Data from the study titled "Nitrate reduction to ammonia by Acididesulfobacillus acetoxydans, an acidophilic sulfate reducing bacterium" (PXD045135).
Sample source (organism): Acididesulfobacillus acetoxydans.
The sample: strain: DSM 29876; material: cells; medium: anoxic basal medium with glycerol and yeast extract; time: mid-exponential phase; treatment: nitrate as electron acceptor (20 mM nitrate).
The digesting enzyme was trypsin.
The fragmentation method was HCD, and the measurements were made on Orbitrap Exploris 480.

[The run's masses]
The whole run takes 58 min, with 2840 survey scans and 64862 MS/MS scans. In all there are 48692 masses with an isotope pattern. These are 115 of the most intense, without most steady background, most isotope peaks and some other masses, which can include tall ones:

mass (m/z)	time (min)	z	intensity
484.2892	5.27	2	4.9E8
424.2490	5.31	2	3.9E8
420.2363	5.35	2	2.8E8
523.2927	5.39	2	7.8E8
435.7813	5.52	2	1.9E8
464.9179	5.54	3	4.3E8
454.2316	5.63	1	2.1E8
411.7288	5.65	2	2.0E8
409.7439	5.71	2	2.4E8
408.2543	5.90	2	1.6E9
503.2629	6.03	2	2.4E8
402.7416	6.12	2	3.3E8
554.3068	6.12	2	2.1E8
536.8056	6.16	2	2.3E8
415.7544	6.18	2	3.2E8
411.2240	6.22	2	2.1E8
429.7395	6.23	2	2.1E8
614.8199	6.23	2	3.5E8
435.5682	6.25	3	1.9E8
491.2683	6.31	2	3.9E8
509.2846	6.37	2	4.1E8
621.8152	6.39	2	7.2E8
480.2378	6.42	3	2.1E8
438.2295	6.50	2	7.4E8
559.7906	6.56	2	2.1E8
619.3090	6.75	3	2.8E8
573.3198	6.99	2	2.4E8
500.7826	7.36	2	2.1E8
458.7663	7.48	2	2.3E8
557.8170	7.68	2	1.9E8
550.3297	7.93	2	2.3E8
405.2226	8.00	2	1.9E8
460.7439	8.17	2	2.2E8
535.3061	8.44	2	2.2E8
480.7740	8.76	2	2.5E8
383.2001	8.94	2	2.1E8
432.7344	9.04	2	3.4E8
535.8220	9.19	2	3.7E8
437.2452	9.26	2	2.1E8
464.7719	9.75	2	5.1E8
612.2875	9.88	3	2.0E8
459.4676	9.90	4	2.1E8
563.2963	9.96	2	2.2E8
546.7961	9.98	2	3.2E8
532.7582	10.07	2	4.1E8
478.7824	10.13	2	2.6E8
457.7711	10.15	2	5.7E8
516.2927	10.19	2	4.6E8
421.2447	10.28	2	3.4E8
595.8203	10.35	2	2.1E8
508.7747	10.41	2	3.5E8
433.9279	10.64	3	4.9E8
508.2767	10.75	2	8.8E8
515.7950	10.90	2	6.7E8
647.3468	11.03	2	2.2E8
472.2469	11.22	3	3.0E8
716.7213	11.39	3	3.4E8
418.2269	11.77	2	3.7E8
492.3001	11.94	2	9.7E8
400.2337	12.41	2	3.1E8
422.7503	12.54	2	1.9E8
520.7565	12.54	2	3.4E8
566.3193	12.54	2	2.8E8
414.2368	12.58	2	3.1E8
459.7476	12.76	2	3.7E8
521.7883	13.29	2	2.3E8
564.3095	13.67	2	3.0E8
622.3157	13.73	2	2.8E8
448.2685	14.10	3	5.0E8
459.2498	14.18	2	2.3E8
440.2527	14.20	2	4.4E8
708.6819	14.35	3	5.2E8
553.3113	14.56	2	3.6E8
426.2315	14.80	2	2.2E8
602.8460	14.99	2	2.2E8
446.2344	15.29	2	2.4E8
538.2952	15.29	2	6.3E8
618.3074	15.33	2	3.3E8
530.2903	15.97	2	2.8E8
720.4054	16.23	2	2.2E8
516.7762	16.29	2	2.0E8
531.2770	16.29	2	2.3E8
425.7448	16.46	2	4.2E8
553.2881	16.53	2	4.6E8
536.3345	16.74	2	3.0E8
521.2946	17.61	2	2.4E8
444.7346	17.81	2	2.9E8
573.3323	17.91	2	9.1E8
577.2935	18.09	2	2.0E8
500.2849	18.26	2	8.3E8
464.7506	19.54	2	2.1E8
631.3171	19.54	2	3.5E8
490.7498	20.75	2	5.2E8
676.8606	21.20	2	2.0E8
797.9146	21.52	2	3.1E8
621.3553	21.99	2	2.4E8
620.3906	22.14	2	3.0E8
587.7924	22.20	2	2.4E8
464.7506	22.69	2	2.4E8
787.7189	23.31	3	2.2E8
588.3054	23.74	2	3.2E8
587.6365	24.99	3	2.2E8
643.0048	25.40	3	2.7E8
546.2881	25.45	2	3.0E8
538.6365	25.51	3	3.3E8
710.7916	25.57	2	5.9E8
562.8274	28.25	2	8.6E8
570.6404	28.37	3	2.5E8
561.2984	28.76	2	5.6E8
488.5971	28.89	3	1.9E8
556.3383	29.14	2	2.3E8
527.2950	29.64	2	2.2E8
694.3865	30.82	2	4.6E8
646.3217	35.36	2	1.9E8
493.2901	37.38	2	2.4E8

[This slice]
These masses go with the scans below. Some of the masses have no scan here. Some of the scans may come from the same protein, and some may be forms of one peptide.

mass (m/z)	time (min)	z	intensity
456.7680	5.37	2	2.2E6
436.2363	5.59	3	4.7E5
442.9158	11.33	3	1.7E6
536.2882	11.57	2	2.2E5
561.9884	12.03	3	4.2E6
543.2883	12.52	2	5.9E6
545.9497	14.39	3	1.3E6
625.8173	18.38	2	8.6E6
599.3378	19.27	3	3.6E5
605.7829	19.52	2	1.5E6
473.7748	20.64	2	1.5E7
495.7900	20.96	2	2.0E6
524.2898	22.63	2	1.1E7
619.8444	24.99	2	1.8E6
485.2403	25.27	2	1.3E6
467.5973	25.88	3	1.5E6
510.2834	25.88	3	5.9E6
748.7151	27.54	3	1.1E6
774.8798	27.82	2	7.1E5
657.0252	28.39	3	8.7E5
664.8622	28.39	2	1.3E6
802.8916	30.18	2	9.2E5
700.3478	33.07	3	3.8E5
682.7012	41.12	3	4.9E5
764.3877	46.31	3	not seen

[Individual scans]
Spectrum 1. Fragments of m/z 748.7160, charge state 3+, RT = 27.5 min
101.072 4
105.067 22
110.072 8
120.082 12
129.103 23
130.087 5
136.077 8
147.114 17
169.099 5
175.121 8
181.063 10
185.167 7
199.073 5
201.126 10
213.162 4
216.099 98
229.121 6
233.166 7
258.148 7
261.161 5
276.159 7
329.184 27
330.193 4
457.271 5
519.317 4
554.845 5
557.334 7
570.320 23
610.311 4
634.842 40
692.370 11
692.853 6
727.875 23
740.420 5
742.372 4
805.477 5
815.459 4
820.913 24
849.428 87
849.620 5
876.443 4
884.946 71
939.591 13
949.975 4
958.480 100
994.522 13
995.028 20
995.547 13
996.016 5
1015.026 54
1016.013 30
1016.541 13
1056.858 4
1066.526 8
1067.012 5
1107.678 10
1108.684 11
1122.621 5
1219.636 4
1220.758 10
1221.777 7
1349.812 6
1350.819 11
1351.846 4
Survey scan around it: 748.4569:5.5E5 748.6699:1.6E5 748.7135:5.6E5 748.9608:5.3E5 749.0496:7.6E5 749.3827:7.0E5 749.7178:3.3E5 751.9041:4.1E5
Top candidate: SQIFAGWADEPEVRNQIQR
Probability correct: 0.99
Annotation: y16 2+ 958.480, b2 216.099, y14 2+ 849.428, y15 2+ 884.946, y17 2+ 1015.026, y10 2+ 634.842, b3 329.184, y13 2+ 820.913, y9 2+ 570.320, y12 2+ 727.875, imm. F 120.082, internal EV-CO 201.126, y1 175.121, internal IF-CO 233.166, internal EV 229.121, internal IF 261.161, b2-NH3 199.073, y7 2+ 457.271, imm. Q 101.072, y16-NH3 2+ 949.975

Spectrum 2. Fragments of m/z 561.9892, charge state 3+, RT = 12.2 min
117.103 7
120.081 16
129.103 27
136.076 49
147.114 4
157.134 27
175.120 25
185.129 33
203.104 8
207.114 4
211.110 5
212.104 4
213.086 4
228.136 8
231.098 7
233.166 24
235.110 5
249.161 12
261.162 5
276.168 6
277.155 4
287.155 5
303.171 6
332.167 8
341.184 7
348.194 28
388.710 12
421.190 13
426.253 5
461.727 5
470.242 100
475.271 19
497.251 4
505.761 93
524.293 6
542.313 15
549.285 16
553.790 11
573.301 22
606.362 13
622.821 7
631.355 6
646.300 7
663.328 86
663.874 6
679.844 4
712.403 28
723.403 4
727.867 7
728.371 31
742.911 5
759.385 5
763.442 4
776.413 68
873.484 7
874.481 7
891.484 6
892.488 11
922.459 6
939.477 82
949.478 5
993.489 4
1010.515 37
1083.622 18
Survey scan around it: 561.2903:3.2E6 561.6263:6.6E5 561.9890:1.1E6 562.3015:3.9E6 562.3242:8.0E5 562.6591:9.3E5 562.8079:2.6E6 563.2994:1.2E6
Top candidate: IFPDKPITAKPAETR
Probability correct: 0.99
Annotation: y13 2+ 712.403, y1 175.120, a2 233.166, y5 573.301, y13 3+ 475.271, y10 1083.622, imm. F 120.081, y10 2+ 542.313, y11 2+ 606.362, y8 M+1 874.481, b6-NH3 2+ 341.184, y8 873.484, y14 3+ 524.293, y2 276.168, y12 2+ 663.874, y5 2+ 287.155, b2 261.162
Likely co-fragmented peptide: IAYINKMDR (2+, m/z 562.30): b2 185.129, b3 348.194, y3 421.190, y4 549.285, y5 663.328, y6 776.413, y7 939.477, y8 1010.515

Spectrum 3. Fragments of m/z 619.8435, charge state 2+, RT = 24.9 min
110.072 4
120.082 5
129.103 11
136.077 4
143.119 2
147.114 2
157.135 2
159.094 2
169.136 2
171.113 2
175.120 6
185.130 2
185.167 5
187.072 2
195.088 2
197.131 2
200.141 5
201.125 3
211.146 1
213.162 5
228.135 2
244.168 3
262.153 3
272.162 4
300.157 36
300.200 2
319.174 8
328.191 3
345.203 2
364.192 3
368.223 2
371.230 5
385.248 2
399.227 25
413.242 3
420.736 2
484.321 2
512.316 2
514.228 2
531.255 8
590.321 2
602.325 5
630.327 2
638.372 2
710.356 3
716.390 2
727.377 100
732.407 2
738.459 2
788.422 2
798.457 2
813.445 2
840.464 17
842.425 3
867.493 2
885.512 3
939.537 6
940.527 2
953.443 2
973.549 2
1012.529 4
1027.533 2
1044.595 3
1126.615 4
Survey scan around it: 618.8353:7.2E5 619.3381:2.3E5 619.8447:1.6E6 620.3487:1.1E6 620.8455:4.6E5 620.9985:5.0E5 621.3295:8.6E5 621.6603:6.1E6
Top candidate: ADIVIPVPDSGR
Probability correct: 0.99
Annotation: y7 727.377, b3 300.157, b4 399.227, y8 840.464, y3 319.174, y5 531.255, y9 939.537, y1 175.120, a4 371.230, internal IV-CO 185.167, internal IV 213.162, a3 272.162, y7 2+ 364.192, y7-NH3 710.356, internal DIV 328.191, internal PV-CO 169.136, y8 2+ 420.736, b5 512.316, b2 187.072, internal PV 197.131, y5-NH3 514.228, y6 630.327, internal IP 211.146

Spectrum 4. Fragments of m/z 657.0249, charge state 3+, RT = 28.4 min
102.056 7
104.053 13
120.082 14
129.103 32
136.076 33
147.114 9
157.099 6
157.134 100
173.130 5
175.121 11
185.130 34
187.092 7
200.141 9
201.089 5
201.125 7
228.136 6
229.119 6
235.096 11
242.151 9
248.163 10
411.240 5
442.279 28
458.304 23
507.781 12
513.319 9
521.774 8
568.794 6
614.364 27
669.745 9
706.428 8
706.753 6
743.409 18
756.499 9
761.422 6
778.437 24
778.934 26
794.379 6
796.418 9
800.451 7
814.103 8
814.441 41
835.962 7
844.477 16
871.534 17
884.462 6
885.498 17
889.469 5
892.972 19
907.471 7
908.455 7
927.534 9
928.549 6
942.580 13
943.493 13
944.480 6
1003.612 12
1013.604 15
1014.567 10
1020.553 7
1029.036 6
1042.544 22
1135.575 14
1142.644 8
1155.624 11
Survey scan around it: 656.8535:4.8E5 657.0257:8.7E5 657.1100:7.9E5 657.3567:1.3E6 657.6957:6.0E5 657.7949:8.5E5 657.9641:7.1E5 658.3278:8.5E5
Top candidate: ALNDPERFVIAETAPAVR
Probability correct: 0.99
Annotation: a2 157.134, y8 814.441, b2 185.130, y4 442.279, y6 614.364, y14 2+ M+1 778.934, y14 2+ 778.437, b9 1042.544, y16 2+ 892.972, y7 743.409, imm. F 120.082, y1 175.121, b10 1155.624, y9 927.534, y5 513.319, internal LN-CO 200.141, b9 2+ 521.774, y15 2+ 835.962, imm. E 102.056, y16-NH3 2+ 884.462, internal LN 228.136, b17-NH3 2+ 889.469, internal AE 201.089
Likely co-fragmented peptide: AIGVEVAHGGSILDYEAADGKLPLTK (4+, m/z 656.86): y1 147.114, b3 242.151, y2 248.163, y7 756.499, y8 871.534, y10 1013.604, y11 1142.644

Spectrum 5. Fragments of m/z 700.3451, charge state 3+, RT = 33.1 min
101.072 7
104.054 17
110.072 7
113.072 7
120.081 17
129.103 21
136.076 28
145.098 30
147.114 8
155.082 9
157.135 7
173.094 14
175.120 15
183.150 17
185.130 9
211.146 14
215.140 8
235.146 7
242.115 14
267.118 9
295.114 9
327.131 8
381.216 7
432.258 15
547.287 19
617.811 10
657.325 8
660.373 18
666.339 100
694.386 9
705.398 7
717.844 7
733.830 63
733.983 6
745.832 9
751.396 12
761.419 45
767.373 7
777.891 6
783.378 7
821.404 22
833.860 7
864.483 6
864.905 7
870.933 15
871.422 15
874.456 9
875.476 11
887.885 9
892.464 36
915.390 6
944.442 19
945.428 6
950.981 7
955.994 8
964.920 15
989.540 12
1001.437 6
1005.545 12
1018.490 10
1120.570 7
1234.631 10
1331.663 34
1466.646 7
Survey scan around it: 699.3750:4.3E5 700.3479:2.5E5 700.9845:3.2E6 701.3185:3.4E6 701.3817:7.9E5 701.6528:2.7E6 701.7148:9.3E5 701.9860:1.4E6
Top candidate: GMGLVSEVFSDRIMSQTGGK
Probability correct: 0.90
Annotation: y15 2+ 821.404, y1-H2O 129.103, imm. M 104.054, imm. F 120.081, y16 2+ 870.933, y4-NH3 2+ 173.094, y1 147.114, y18 2+ 955.994, imm. Q 101.072, y14 2+ 777.891

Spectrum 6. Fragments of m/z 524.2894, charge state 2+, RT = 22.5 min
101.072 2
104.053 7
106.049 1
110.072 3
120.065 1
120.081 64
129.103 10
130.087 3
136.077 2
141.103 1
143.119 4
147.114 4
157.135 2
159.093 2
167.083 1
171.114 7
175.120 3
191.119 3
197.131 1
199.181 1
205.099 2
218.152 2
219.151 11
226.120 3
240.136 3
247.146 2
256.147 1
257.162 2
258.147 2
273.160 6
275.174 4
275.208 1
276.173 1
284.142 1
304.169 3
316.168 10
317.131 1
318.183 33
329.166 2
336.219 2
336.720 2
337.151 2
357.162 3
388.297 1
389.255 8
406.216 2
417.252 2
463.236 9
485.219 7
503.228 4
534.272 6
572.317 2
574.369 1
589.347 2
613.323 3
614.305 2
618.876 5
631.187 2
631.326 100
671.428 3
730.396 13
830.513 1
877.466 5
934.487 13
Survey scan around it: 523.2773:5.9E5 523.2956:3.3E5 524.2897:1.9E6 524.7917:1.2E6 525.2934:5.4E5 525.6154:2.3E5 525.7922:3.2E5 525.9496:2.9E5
Top candidate: LGFVPAGMQK
Probability correct: 0.99
Annotation: y6 631.326, imm. F 120.081, b3 318.183, y9 934.487, y7 730.396, internal FV-CO 219.151, y6 2+ 316.168, y1-H2O 129.103, y4 463.236, a4 389.255, imm. M 104.053, internal PAGMQ 485.219, b2 171.114, y5 534.272, y8 877.466, y2 275.174, y1 147.114, a2 143.119, internal PAGM 357.162, internal PAG 226.120, y1-NH3 130.087, internal GFV 304.169, imm. Q 101.072, internal GF 205.099, y2-NH3 258.147, internal FV 247.146, y6-NH3 614.305, y2-H2O 257.162, y3 406.216, b4 417.252, internal VP 197.131, internal GMQ 317.131

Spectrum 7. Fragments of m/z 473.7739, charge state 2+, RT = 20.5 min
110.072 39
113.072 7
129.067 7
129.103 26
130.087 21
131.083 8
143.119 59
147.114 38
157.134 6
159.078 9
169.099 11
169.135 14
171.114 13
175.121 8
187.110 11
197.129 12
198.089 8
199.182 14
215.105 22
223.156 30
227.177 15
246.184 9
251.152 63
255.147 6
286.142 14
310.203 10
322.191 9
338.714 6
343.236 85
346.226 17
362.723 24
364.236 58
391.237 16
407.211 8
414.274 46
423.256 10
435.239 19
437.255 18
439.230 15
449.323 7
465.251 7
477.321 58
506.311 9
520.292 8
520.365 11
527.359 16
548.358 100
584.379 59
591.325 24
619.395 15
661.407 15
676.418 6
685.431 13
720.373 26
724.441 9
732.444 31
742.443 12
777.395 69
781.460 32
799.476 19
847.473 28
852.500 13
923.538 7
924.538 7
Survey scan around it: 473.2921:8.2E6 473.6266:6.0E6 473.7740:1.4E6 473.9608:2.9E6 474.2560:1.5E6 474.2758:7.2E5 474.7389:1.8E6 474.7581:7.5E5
Top candidate: VDALIYPR
Probability correct: 0.90
Annotation: y6 732.444, y7 847.473, b2 215.105, y3 435.239, y5 661.407, b3 286.142, a2 187.110, y1 175.121, y2-NH3 255.147
Likely co-fragmented peptide: HLIIAAGGTGLAPVK (3+, m/z 473.29): y1 147.114, y2 246.184, b2 251.152, y3 343.236, b3 364.236, y4 414.274, b4 477.321, y5 527.359, b5 548.358, y6 584.379, b6 619.395, b7 676.418, y7 685.431, y9 799.476

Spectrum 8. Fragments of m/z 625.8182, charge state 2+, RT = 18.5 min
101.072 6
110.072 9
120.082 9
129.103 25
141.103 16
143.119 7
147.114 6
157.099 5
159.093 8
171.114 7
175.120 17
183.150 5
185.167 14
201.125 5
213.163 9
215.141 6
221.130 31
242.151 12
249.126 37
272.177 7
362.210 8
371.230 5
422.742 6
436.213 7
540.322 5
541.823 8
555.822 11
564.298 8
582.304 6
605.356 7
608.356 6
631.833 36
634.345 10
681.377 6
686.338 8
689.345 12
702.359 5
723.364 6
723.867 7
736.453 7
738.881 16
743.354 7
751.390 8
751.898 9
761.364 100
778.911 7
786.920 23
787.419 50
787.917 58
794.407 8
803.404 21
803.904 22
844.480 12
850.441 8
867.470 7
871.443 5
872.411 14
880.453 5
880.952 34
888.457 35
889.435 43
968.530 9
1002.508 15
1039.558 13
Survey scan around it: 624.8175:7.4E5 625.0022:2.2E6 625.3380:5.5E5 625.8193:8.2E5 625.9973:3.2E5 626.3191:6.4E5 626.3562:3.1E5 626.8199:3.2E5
Top candidate: TFIQPTQEMR
Probability correct: 0.90
Annotation: y6 761.364, y7 889.435, b2 249.126, a2 221.130, y1 175.120, y8 1002.508, y7-NH3 872.411, imm. F 120.082, b3 362.210, y7-H2O 2+ 436.213, y6-H2O 743.354, imm. Q 101.072

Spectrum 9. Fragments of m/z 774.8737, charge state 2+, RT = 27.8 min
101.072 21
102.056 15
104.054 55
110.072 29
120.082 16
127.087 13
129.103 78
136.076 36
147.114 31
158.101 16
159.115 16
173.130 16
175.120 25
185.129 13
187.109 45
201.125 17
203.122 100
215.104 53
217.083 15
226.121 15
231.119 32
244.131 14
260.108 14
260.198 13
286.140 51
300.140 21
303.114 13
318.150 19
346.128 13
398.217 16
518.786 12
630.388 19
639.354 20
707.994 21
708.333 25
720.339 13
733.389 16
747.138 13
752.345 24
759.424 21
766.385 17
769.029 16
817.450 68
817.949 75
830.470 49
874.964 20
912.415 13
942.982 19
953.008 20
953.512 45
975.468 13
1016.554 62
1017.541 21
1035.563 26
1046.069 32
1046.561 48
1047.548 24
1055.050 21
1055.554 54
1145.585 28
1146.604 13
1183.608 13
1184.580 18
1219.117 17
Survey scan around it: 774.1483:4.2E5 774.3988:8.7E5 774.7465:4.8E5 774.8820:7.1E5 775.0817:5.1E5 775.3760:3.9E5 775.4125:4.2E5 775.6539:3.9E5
Top candidate: MGNTEWAEEQILK
Probability correct: 0.99
Annotation: y1-H2O 129.103, y8 1016.554, imm. M 104.054, y7 830.470, y1 147.114, y9 1145.585, y6 759.424, imm. Q 101.072, y5 630.388, imm. E 102.056, b3 303.114, y2 260.198

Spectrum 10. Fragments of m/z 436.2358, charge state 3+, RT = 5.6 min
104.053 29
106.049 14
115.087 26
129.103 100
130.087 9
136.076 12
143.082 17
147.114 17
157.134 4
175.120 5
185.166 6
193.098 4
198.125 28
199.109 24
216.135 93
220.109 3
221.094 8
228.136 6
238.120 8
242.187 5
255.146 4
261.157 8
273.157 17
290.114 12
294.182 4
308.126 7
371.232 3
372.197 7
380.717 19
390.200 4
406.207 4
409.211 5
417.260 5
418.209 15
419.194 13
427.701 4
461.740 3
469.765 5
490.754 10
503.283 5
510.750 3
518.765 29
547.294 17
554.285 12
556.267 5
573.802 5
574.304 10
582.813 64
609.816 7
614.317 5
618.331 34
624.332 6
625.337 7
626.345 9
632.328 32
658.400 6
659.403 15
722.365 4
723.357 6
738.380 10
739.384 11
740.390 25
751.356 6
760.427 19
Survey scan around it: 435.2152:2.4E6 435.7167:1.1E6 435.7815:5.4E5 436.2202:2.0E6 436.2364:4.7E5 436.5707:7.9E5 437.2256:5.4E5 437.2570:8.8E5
Top candidate: AAAIYREDRNK
Probability correct: 0.99
Annotation: y1-H2O 129.103, y9 2+ 582.813, y10 2+ 618.331, a2 115.087, y1 147.114, b2 143.082, y8 2+ 547.294, imm. Y 136.076, y9-NH3 2+ 574.304, y7 2+ 490.754, y1-NH3 130.087, y2 261.157, y10-NH3 2+ 609.816, y9-H2O 2+ 573.802, y3 417.260

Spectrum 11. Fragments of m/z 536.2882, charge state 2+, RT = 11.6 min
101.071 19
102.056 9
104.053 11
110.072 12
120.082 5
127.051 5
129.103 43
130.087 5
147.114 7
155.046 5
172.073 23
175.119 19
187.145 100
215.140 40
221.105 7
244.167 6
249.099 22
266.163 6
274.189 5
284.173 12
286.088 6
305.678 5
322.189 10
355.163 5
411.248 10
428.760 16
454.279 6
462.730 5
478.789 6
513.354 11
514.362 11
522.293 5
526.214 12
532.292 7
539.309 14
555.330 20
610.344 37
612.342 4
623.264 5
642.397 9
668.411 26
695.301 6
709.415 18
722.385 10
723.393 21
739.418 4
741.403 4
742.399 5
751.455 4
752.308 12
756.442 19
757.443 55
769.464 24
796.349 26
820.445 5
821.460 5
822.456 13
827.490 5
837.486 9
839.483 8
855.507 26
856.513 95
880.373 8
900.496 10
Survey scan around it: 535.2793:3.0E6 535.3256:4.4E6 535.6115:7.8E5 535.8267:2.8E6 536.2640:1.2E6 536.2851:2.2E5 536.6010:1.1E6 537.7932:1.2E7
Top candidate: GNMTLTGIHK
Probability correct: 0.99
Annotation: y1-H2O 129.103, y6 668.411, y7 769.464, b2 172.073, y5 555.330, y2 284.173, imm. H 110.072, imm. M 104.053, y8 900.496, y1 147.114, y2-H2O 266.163, y4 454.279, b3-NH3 286.088, b2-NH3 155.046, y1-NH3 130.087, y7-H2O 751.455
Likely co-fragmented peptide: TIVNEIRPK (2+, m/z 535.33): b2 215.140, y2 244.167, y4 513.354, y5 642.397, y6 756.442, y7 855.507

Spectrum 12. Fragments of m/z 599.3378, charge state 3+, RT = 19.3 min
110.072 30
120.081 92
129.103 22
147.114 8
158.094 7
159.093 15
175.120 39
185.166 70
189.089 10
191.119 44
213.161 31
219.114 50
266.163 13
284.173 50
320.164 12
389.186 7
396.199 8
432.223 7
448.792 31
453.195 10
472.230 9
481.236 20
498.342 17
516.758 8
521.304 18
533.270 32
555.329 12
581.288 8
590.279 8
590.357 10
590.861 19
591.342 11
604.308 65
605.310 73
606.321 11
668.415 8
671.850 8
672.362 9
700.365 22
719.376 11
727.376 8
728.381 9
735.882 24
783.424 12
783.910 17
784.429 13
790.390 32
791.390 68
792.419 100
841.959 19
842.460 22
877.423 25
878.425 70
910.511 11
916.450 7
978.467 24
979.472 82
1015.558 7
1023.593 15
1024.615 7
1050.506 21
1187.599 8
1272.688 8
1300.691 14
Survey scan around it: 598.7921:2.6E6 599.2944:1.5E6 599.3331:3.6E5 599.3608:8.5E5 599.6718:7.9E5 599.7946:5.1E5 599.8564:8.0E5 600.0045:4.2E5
Relative to scan 11, the neutral mass is about 724.43 Da heavier. Recurring here: scan 11's y1, y2, y5 and y6.
Top candidate: LVLQDRGNMTLTGIHK
Probability correct: 0.99
Annotation: y14 2+ 792.419, a2 185.166, y2 284.173, b2 213.161, imm. H 110.072, y13 2+ 735.882, y1-H2O 129.103, y15 2+ M+1 842.460, b13 2+ 700.365, y15 2+ 841.959, y14-NH3 2+ 783.910, y2-H2O 266.163, y14-H2O 2+ 783.424, y5 555.329, y13-NH3 2+ 727.376, y12 2+ 671.850, y1 147.114, y6 668.415
Likely co-fragmented peptide: FATSWATQER (2+, m/z 598.79): y1 175.120, b2 219.114, b3 320.164, y3 432.223, y4 533.270, y5 604.308, y6 790.390, y7 877.423, y8 978.467

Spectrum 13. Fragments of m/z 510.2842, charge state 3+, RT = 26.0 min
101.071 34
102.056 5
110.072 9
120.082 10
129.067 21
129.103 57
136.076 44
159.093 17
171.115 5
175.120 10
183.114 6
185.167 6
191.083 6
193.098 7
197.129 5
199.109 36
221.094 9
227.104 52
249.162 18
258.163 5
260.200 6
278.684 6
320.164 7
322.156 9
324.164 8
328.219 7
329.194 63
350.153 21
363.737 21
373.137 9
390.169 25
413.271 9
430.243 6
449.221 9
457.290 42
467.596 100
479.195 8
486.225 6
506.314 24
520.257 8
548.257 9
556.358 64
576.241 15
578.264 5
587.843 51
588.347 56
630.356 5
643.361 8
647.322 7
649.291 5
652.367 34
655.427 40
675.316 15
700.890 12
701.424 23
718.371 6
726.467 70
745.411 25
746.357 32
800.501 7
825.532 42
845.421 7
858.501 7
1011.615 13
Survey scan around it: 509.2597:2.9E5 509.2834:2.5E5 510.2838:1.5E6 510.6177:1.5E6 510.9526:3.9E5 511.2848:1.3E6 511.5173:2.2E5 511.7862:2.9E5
Top candidate: GAPEYWVAVVKPGR
Probability correct: 0.99
Annotation: y12 3+ 467.596, y7 726.467, y5 556.358, y3 329.194, y10 2+ M+1 588.347, internal PE 227.104, y10 2+ 587.843, imm. Y 136.076, y8 825.532, y4 457.290, y6 655.427, internal PE-CO 199.109, a2 101.071, y11 2+ 652.367, internal PEYWVA 746.357, internal PEY 390.169, y9 2+ 506.314, y7 2+ 363.737, b2 129.067, internal YW 350.153, imm. W 159.093, internal PEYWV 675.316, y9 1011.615, y12 2+ 700.890, y1 175.120, y8 2+ 413.271, internal YWV 449.221, internal YW-CO 322.156, y11-H2O 2+ 643.361, internal EYW 479.195, internal YWVA 520.257, y6 2+ 328.219, y5 2+ 278.684, internal EYWV 578.264, internal VA 171.115, imm. E 102.056

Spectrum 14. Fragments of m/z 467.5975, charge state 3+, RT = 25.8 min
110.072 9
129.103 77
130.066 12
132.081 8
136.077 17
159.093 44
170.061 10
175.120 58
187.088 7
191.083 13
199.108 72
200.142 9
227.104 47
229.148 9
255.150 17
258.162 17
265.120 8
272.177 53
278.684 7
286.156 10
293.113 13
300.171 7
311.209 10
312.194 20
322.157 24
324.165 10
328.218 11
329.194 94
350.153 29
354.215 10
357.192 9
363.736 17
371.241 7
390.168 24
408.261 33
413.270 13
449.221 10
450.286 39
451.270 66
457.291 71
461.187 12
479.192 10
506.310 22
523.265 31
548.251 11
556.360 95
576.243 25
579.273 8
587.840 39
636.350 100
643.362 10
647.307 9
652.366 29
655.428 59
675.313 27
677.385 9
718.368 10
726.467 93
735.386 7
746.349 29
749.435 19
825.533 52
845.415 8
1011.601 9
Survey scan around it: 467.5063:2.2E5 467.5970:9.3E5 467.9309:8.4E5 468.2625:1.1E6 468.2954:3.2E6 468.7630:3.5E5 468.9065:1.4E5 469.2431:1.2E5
Against scan 13, this peptide measures about 128.06 Da lighter. The two peak together, so the shorter may have broken off the longer in the ion source. Shared peaks include that scan's y7, y7 2+, y8, y8 2+, y9, y9 2+, y10 2+ and y11 2+.
Top candidate: PEYWVAVVKPGR
Probability correct: 0.99
Annotation: y5 556.360, y3 329.194, y7 726.467, a2 199.108, y4 457.291, y6 655.428, y1 175.120, y8 825.533, b2 227.104, imm. W 159.093, y10 2+ 587.840, internal YW 350.153, b6 746.349, y11 2+ 652.366, b5 675.313, b4 576.243, b3 390.168, internal YW-CO 322.157, y9 2+ 506.310, y7 2+ 363.736, internal WV-CO 258.162, imm. Y 136.077, internal EY 293.113, y8 2+ 413.270, internal EYW-H2O 461.187, y6 2+ 328.218, a4 548.251, internal WV 286.156, internal YWV 449.221, y11-H2O 2+ 643.362, internal EYW 479.192, y9 1011.601, y4 2+ 229.148, internal WVA 357.192, b7 845.415, internal EY-CO 265.120, y5 2+ 278.684

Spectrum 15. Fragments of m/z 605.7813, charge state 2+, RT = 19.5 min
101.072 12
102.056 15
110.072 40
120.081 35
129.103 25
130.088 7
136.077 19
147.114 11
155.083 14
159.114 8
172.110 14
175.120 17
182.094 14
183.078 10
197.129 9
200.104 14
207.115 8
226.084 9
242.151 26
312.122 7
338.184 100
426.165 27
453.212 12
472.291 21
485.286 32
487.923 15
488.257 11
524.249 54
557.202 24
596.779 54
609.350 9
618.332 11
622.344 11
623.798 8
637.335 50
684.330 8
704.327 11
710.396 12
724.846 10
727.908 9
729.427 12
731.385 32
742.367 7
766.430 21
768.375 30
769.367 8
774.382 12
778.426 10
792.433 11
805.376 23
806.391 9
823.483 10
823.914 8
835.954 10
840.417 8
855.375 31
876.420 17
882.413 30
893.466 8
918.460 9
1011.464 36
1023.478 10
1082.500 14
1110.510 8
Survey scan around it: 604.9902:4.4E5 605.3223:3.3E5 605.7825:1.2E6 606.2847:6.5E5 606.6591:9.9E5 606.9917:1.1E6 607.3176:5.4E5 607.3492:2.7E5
Top candidate: QAENMLADYR
Probability correct: 0.99
Annotation: y2 338.184, y4 524.249, precursor-H2O 2+ 596.779, y5 637.335, y8 1011.464, b8-H2O 855.375, y7 882.413, y6 768.375, b4-NH3 426.165, b5-NH3 557.202, imm. Y 136.077, y1 175.120, imm. E 102.056, y9 1082.500, b2 200.104, a2 172.110, b2-H2O 182.094, y3 453.212, a1 101.072, b2-NH3 183.078, b3-NH3 312.122
Likely co-fragmented peptide: RLPGVENVQLTHPSIR (3+, m/z 606.01): y4 472.291, y5 609.350, y6 710.396, b7 766.430, y7 823.483

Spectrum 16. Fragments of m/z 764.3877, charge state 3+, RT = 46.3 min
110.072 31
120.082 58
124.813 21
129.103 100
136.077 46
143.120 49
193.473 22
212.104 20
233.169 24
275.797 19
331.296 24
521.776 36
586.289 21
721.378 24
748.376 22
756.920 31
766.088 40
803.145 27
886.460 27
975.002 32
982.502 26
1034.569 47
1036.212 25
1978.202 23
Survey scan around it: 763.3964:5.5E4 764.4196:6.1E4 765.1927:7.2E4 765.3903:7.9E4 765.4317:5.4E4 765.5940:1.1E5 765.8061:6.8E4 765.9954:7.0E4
Top candidate: unknown

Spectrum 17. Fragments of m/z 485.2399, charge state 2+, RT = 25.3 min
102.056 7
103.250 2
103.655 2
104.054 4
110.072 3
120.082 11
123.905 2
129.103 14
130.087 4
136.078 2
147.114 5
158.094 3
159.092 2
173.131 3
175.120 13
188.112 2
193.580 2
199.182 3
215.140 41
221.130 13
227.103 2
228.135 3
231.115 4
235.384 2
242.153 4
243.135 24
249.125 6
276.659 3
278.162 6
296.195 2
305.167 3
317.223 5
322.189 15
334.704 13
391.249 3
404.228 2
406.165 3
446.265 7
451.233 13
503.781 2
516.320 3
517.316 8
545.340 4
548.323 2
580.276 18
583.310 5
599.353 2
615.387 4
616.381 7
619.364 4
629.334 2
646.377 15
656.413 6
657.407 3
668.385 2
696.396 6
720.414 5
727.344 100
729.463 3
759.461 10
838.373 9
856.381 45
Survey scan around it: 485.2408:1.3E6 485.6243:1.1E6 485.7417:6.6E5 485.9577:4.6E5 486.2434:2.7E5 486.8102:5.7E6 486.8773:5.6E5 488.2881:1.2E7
Top candidate: IEFEEFR
Probability correct: 0.99
Annotation: y5 727.344, y6 856.381, a2 215.140, b2 243.135, y4 580.276, y2 322.189, y1 175.120, y3 451.233, imm. F 120.082, y6-H2O 838.373, imm. E 102.056, y1-NH3 158.094, internal EFE 406.165
Likely co-fragmented peptide: PEKEVILTVEGLK (3+, m/z 485.62): y1 147.114, b2 227.103, y4 446.265, b5 583.310, y6 646.377, b6 696.396, y7 759.461

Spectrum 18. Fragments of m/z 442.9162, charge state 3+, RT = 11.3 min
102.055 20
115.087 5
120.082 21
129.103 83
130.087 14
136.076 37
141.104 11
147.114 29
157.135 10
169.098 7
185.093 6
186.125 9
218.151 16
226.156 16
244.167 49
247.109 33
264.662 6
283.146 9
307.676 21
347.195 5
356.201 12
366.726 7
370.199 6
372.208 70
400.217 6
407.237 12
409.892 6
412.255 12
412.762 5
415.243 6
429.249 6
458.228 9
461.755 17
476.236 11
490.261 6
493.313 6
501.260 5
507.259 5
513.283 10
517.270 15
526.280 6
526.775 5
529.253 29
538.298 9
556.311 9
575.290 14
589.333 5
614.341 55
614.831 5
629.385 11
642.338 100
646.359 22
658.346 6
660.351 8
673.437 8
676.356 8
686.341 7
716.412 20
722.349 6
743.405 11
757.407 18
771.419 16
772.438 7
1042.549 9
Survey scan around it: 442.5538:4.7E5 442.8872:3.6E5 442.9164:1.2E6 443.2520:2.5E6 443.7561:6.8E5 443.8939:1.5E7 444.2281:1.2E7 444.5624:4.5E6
Top candidate: no reliable match

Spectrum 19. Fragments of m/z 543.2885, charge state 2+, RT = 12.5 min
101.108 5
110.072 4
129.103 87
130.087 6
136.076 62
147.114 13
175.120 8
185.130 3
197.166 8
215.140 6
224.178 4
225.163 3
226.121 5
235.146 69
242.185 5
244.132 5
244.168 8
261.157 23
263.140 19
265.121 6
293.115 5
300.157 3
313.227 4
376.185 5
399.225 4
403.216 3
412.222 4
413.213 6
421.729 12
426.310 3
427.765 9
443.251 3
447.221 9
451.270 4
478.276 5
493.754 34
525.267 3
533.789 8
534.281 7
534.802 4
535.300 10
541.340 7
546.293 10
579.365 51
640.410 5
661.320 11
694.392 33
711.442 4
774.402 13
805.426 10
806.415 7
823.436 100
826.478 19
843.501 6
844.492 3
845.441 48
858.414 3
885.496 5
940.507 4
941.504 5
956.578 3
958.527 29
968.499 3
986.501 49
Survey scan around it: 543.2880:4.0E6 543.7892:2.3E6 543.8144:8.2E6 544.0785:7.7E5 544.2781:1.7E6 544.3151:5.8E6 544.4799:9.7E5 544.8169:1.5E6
Top candidate: VYEDYRLK
Probability correct: 0.99
Annotation: y6 823.436, y1-H2O 129.103, a2 235.146, imm. Y 136.076, y4 579.365, y7 986.501, y7 2+ 493.754, y5 694.392, b2 263.140, y1 147.114, y6-H2O 805.426, y6-NH3 806.415, precursor-H2O 2+ 534.281, internal YE-CO 265.121, y1-NH3 130.087, imm. K 101.108, internal YE 293.115, y6 2+ 412.222, y6-H2O 2+ 403.216
Likely co-fragmented peptide: KLALDVADNK (2+, m/z 543.82): y2 261.157, b3 313.227, y3 376.185, b4 426.310, y4 447.221, b5 541.340, y5 546.293, b6 640.410, y6 661.320, b7 711.442, y7 774.402, y8 845.441, y9 958.527

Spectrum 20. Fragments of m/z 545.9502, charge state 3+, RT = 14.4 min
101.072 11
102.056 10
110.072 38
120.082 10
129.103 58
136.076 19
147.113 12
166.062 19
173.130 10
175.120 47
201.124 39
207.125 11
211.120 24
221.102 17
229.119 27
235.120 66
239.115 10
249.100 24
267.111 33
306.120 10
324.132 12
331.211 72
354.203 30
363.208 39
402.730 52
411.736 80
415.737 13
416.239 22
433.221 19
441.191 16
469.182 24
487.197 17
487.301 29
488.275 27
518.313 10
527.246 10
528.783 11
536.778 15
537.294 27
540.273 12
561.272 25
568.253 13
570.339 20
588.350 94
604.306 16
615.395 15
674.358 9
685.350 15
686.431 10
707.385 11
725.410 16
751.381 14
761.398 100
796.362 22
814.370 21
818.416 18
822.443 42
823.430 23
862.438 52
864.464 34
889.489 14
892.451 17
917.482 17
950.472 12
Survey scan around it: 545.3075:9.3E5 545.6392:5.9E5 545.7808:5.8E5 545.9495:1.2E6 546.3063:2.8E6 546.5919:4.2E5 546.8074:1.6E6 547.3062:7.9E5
Top candidate: EHGYVLDPHTAVAAR
Probability correct: 0.99
Annotation: y6 588.350, y8 2+ 411.736, internal PH 235.120, y8-H2O 2+ 402.730, y1 175.120, y7 2+ 363.208, internal LD-CO 201.124, imm. H 110.072, b2 267.111, y7-H2O 2+ 354.203, y5 487.301, internal LD 229.119, b2-H2O 249.100, b4-H2O 469.182, b7-H2O 796.362, y6-H2O 570.339, imm. Y 136.076, b4 487.197, y7 725.410, b5-H2O 568.253, b3 324.132, precursor-NH3 3+ 540.273, internal PH-CO 207.125, a1 102.056, a2 239.115, b3-H2O 306.120
Likely co-fragmented peptide: ARLFGTDGVR (2+, m/z 546.30): y3 331.211, y6 604.306, y7 751.381, b7 761.398, b8 818.416, y8 864.464

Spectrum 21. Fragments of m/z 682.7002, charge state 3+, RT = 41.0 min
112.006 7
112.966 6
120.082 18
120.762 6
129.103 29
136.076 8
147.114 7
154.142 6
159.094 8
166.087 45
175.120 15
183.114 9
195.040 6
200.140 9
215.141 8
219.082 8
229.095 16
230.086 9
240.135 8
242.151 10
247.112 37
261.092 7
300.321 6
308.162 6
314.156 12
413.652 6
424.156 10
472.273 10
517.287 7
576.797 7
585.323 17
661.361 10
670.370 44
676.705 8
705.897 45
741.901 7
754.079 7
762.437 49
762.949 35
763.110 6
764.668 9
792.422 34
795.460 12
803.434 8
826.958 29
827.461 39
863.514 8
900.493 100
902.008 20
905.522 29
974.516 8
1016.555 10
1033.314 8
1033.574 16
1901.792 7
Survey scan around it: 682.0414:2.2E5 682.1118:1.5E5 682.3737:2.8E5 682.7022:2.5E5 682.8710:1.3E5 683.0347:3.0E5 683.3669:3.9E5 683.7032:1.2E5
Top candidate: VM(ox)FELAGIPEEVAREALR
Probability correct: 0.99
Annotation: y16 2+ 900.493, y14 2+ 762.437, y13 2+ 705.897, y12 2+ 670.370, y15 2+ M+1 827.461, b2 247.112, y15 2+ 826.958, imm. F 120.082, y10 2+ 585.323, y1 175.120, internal LAG 242.151, y12-H2O 2+ 661.361, internal M(ox)FE 424.156, y8 2+ 472.273, b2-CH4SO 183.114, precursor-H2O 3+ 676.705, b9 974.516

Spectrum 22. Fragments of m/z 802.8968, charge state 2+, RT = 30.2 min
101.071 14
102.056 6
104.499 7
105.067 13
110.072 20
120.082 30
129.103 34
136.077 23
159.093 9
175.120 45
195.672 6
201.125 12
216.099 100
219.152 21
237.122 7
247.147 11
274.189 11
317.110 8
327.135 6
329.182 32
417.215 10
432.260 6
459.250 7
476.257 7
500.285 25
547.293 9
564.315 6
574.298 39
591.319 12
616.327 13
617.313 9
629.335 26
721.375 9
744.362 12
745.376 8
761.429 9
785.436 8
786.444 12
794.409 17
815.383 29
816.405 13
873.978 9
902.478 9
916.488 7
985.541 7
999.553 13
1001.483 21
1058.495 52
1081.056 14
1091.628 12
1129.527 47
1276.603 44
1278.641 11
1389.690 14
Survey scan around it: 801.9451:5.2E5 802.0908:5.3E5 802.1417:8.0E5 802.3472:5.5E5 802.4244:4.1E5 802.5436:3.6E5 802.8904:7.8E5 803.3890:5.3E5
Compared with scan 1, the neutral mass is about 639.35 Da lighter. Recurring here: scan 1's b2, b3 and y1.
Top candidate: SQIFAGWADEPEVR
Probability correct: 0.99
Annotation: b2 216.099, y9 1058.495, y10 1129.527, y1 175.120, y11 1276.603, b3 329.182, imm. F 120.082, y7 815.383, y5 629.335, y4 500.285, y8 1001.483, y12 1389.690, imm. Q 101.071, y6 744.362, y2 274.189, b5 547.293, imm. W 159.093, b4 476.257, imm. E 102.056

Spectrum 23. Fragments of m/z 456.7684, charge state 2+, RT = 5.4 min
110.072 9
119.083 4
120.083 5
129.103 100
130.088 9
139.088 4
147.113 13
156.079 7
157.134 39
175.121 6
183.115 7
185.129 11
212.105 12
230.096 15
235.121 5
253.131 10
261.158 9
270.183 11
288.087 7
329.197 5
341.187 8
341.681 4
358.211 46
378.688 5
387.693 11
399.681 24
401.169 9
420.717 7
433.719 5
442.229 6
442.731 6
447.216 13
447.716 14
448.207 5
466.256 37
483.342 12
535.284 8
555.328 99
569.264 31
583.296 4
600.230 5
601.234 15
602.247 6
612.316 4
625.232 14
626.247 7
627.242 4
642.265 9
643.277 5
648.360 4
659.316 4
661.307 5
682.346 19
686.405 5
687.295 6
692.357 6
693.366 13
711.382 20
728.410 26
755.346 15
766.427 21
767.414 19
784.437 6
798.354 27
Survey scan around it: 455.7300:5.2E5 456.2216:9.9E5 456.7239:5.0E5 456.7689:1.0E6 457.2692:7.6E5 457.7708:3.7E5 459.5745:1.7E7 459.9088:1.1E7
Top candidate: AIVRDPNK
Probability correct: 0.98
Annotation: y1-H2O 129.103, b5 555.328, y3 358.211, a2 157.134, y6 728.410, b7 766.427, y6-NH3 711.382, y1 147.113, b2 185.129, y2 261.158, y1-NH3 130.088, y3-NH3 341.187, y5-NH3 612.316

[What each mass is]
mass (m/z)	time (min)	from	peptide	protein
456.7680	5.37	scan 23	AIVRDPNK	Ferredoxin hydrogenase (A0A8S0VY21)
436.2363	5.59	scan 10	AAAIYREDRNK	Ferredoxin hydrogenase (A0A8S0VY21)
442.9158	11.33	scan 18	not assigned	-
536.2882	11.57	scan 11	GNMTLTGIHK	Sporulation protein YabP (A0A8S0WE71)
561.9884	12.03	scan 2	IFPDKPITAKPAETR	rplP
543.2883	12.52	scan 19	VYEDYRLK	Threonine synthase (A0A8S0WN63)
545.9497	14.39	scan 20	EHGYVLDPHTAVAAR	Threonine synthase (A0A8S0WN63)
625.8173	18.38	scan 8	TFIQPTQEMR	purF
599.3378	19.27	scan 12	LVLQDRGNMTLTGIHK	Sporulation protein YabP (A0A8S0WE71)
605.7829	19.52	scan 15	QAENMLADYR	HTH-type transcriptional activator CmpR (A0A8S0W3Q0)
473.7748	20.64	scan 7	VDALIYPR	Sporulation protein YabP (A0A8S0WE71)
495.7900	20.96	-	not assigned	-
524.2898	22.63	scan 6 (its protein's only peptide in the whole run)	LGFVPAGMQK	Cobalt uptake substrate-specific transmembrane region (A0A8S0W711) (rests on one peptide)
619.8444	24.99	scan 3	ADIVIPVPDSGR	purF
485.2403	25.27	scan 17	IEFEEFR	Ferredoxin hydrogenase (A0A8S0VY21)
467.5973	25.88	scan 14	PEYWVAVVKPGR	rplP
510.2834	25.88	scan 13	GAPEYWVAVVKPGR	rplP
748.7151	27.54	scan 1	SQIFAGWADEPEVRNQIQR	Threonine synthase (A0A8S0WN63)
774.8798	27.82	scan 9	MGNTEWAEEQILK	HTH-type transcriptional activator CmpR (A0A8S0W3Q0)
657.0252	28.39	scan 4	ALNDPERFVIAETAPAVR	Ferredoxin hydrogenase (A0A8S0VY21)
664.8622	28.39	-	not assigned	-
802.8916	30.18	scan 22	SQIFAGWADEPEVR	Threonine synthase (A0A8S0WN63)
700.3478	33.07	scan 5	GMGLVSEVFSDRIMSQTGGK	purF
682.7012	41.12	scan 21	VM(ox)FELAGIPEEVAREALR	rplP
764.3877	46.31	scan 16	not assigned	-

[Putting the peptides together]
- Scans 1, 19, 20 and 22: 4 peptides of Threonine synthase (DEACI_1402, A0A8S0WN63). These scans cover residues 364-382 and 386-408 of its 491 residues.
- Scans 2, 13, 14 and 21: 4 peptides of Large ribosomal subunit protein uL16 (rplP, A0A8S0W1Z0). These scans cover residues 68-82 and 88-119 of its 145 residues.
- Scans 3, 5 and 8: 3 peptides of Amidophosphoribosyltransferase (purF, A0A8S0X4Q0). These scans cover residues 57-76, 284-295 and 322-331 of its 467 residues.
- Scans 4, 10, 17 and 23: 4 peptides of Ferredoxin hydrogenase (DEACI_0388, A0A8S0VY21). These scans cover residues 144-151, 222-239, 449-455 and 529-539 of its 580 residues.
- Scans 7, 11 and 12: 3 peptides of Sporulation protein YabP (DEACI_0536, A0A8S0WE71). These scans cover residues 20-35 and 78-85 of its 101 residues.
- Scans 9 and 15: 2 peptides of HTH-type transcriptional activator CmpR (DEACI_2559, A0A8S0W3Q0). These scans cover residues 77-86 and 126-138 of its 320 residues.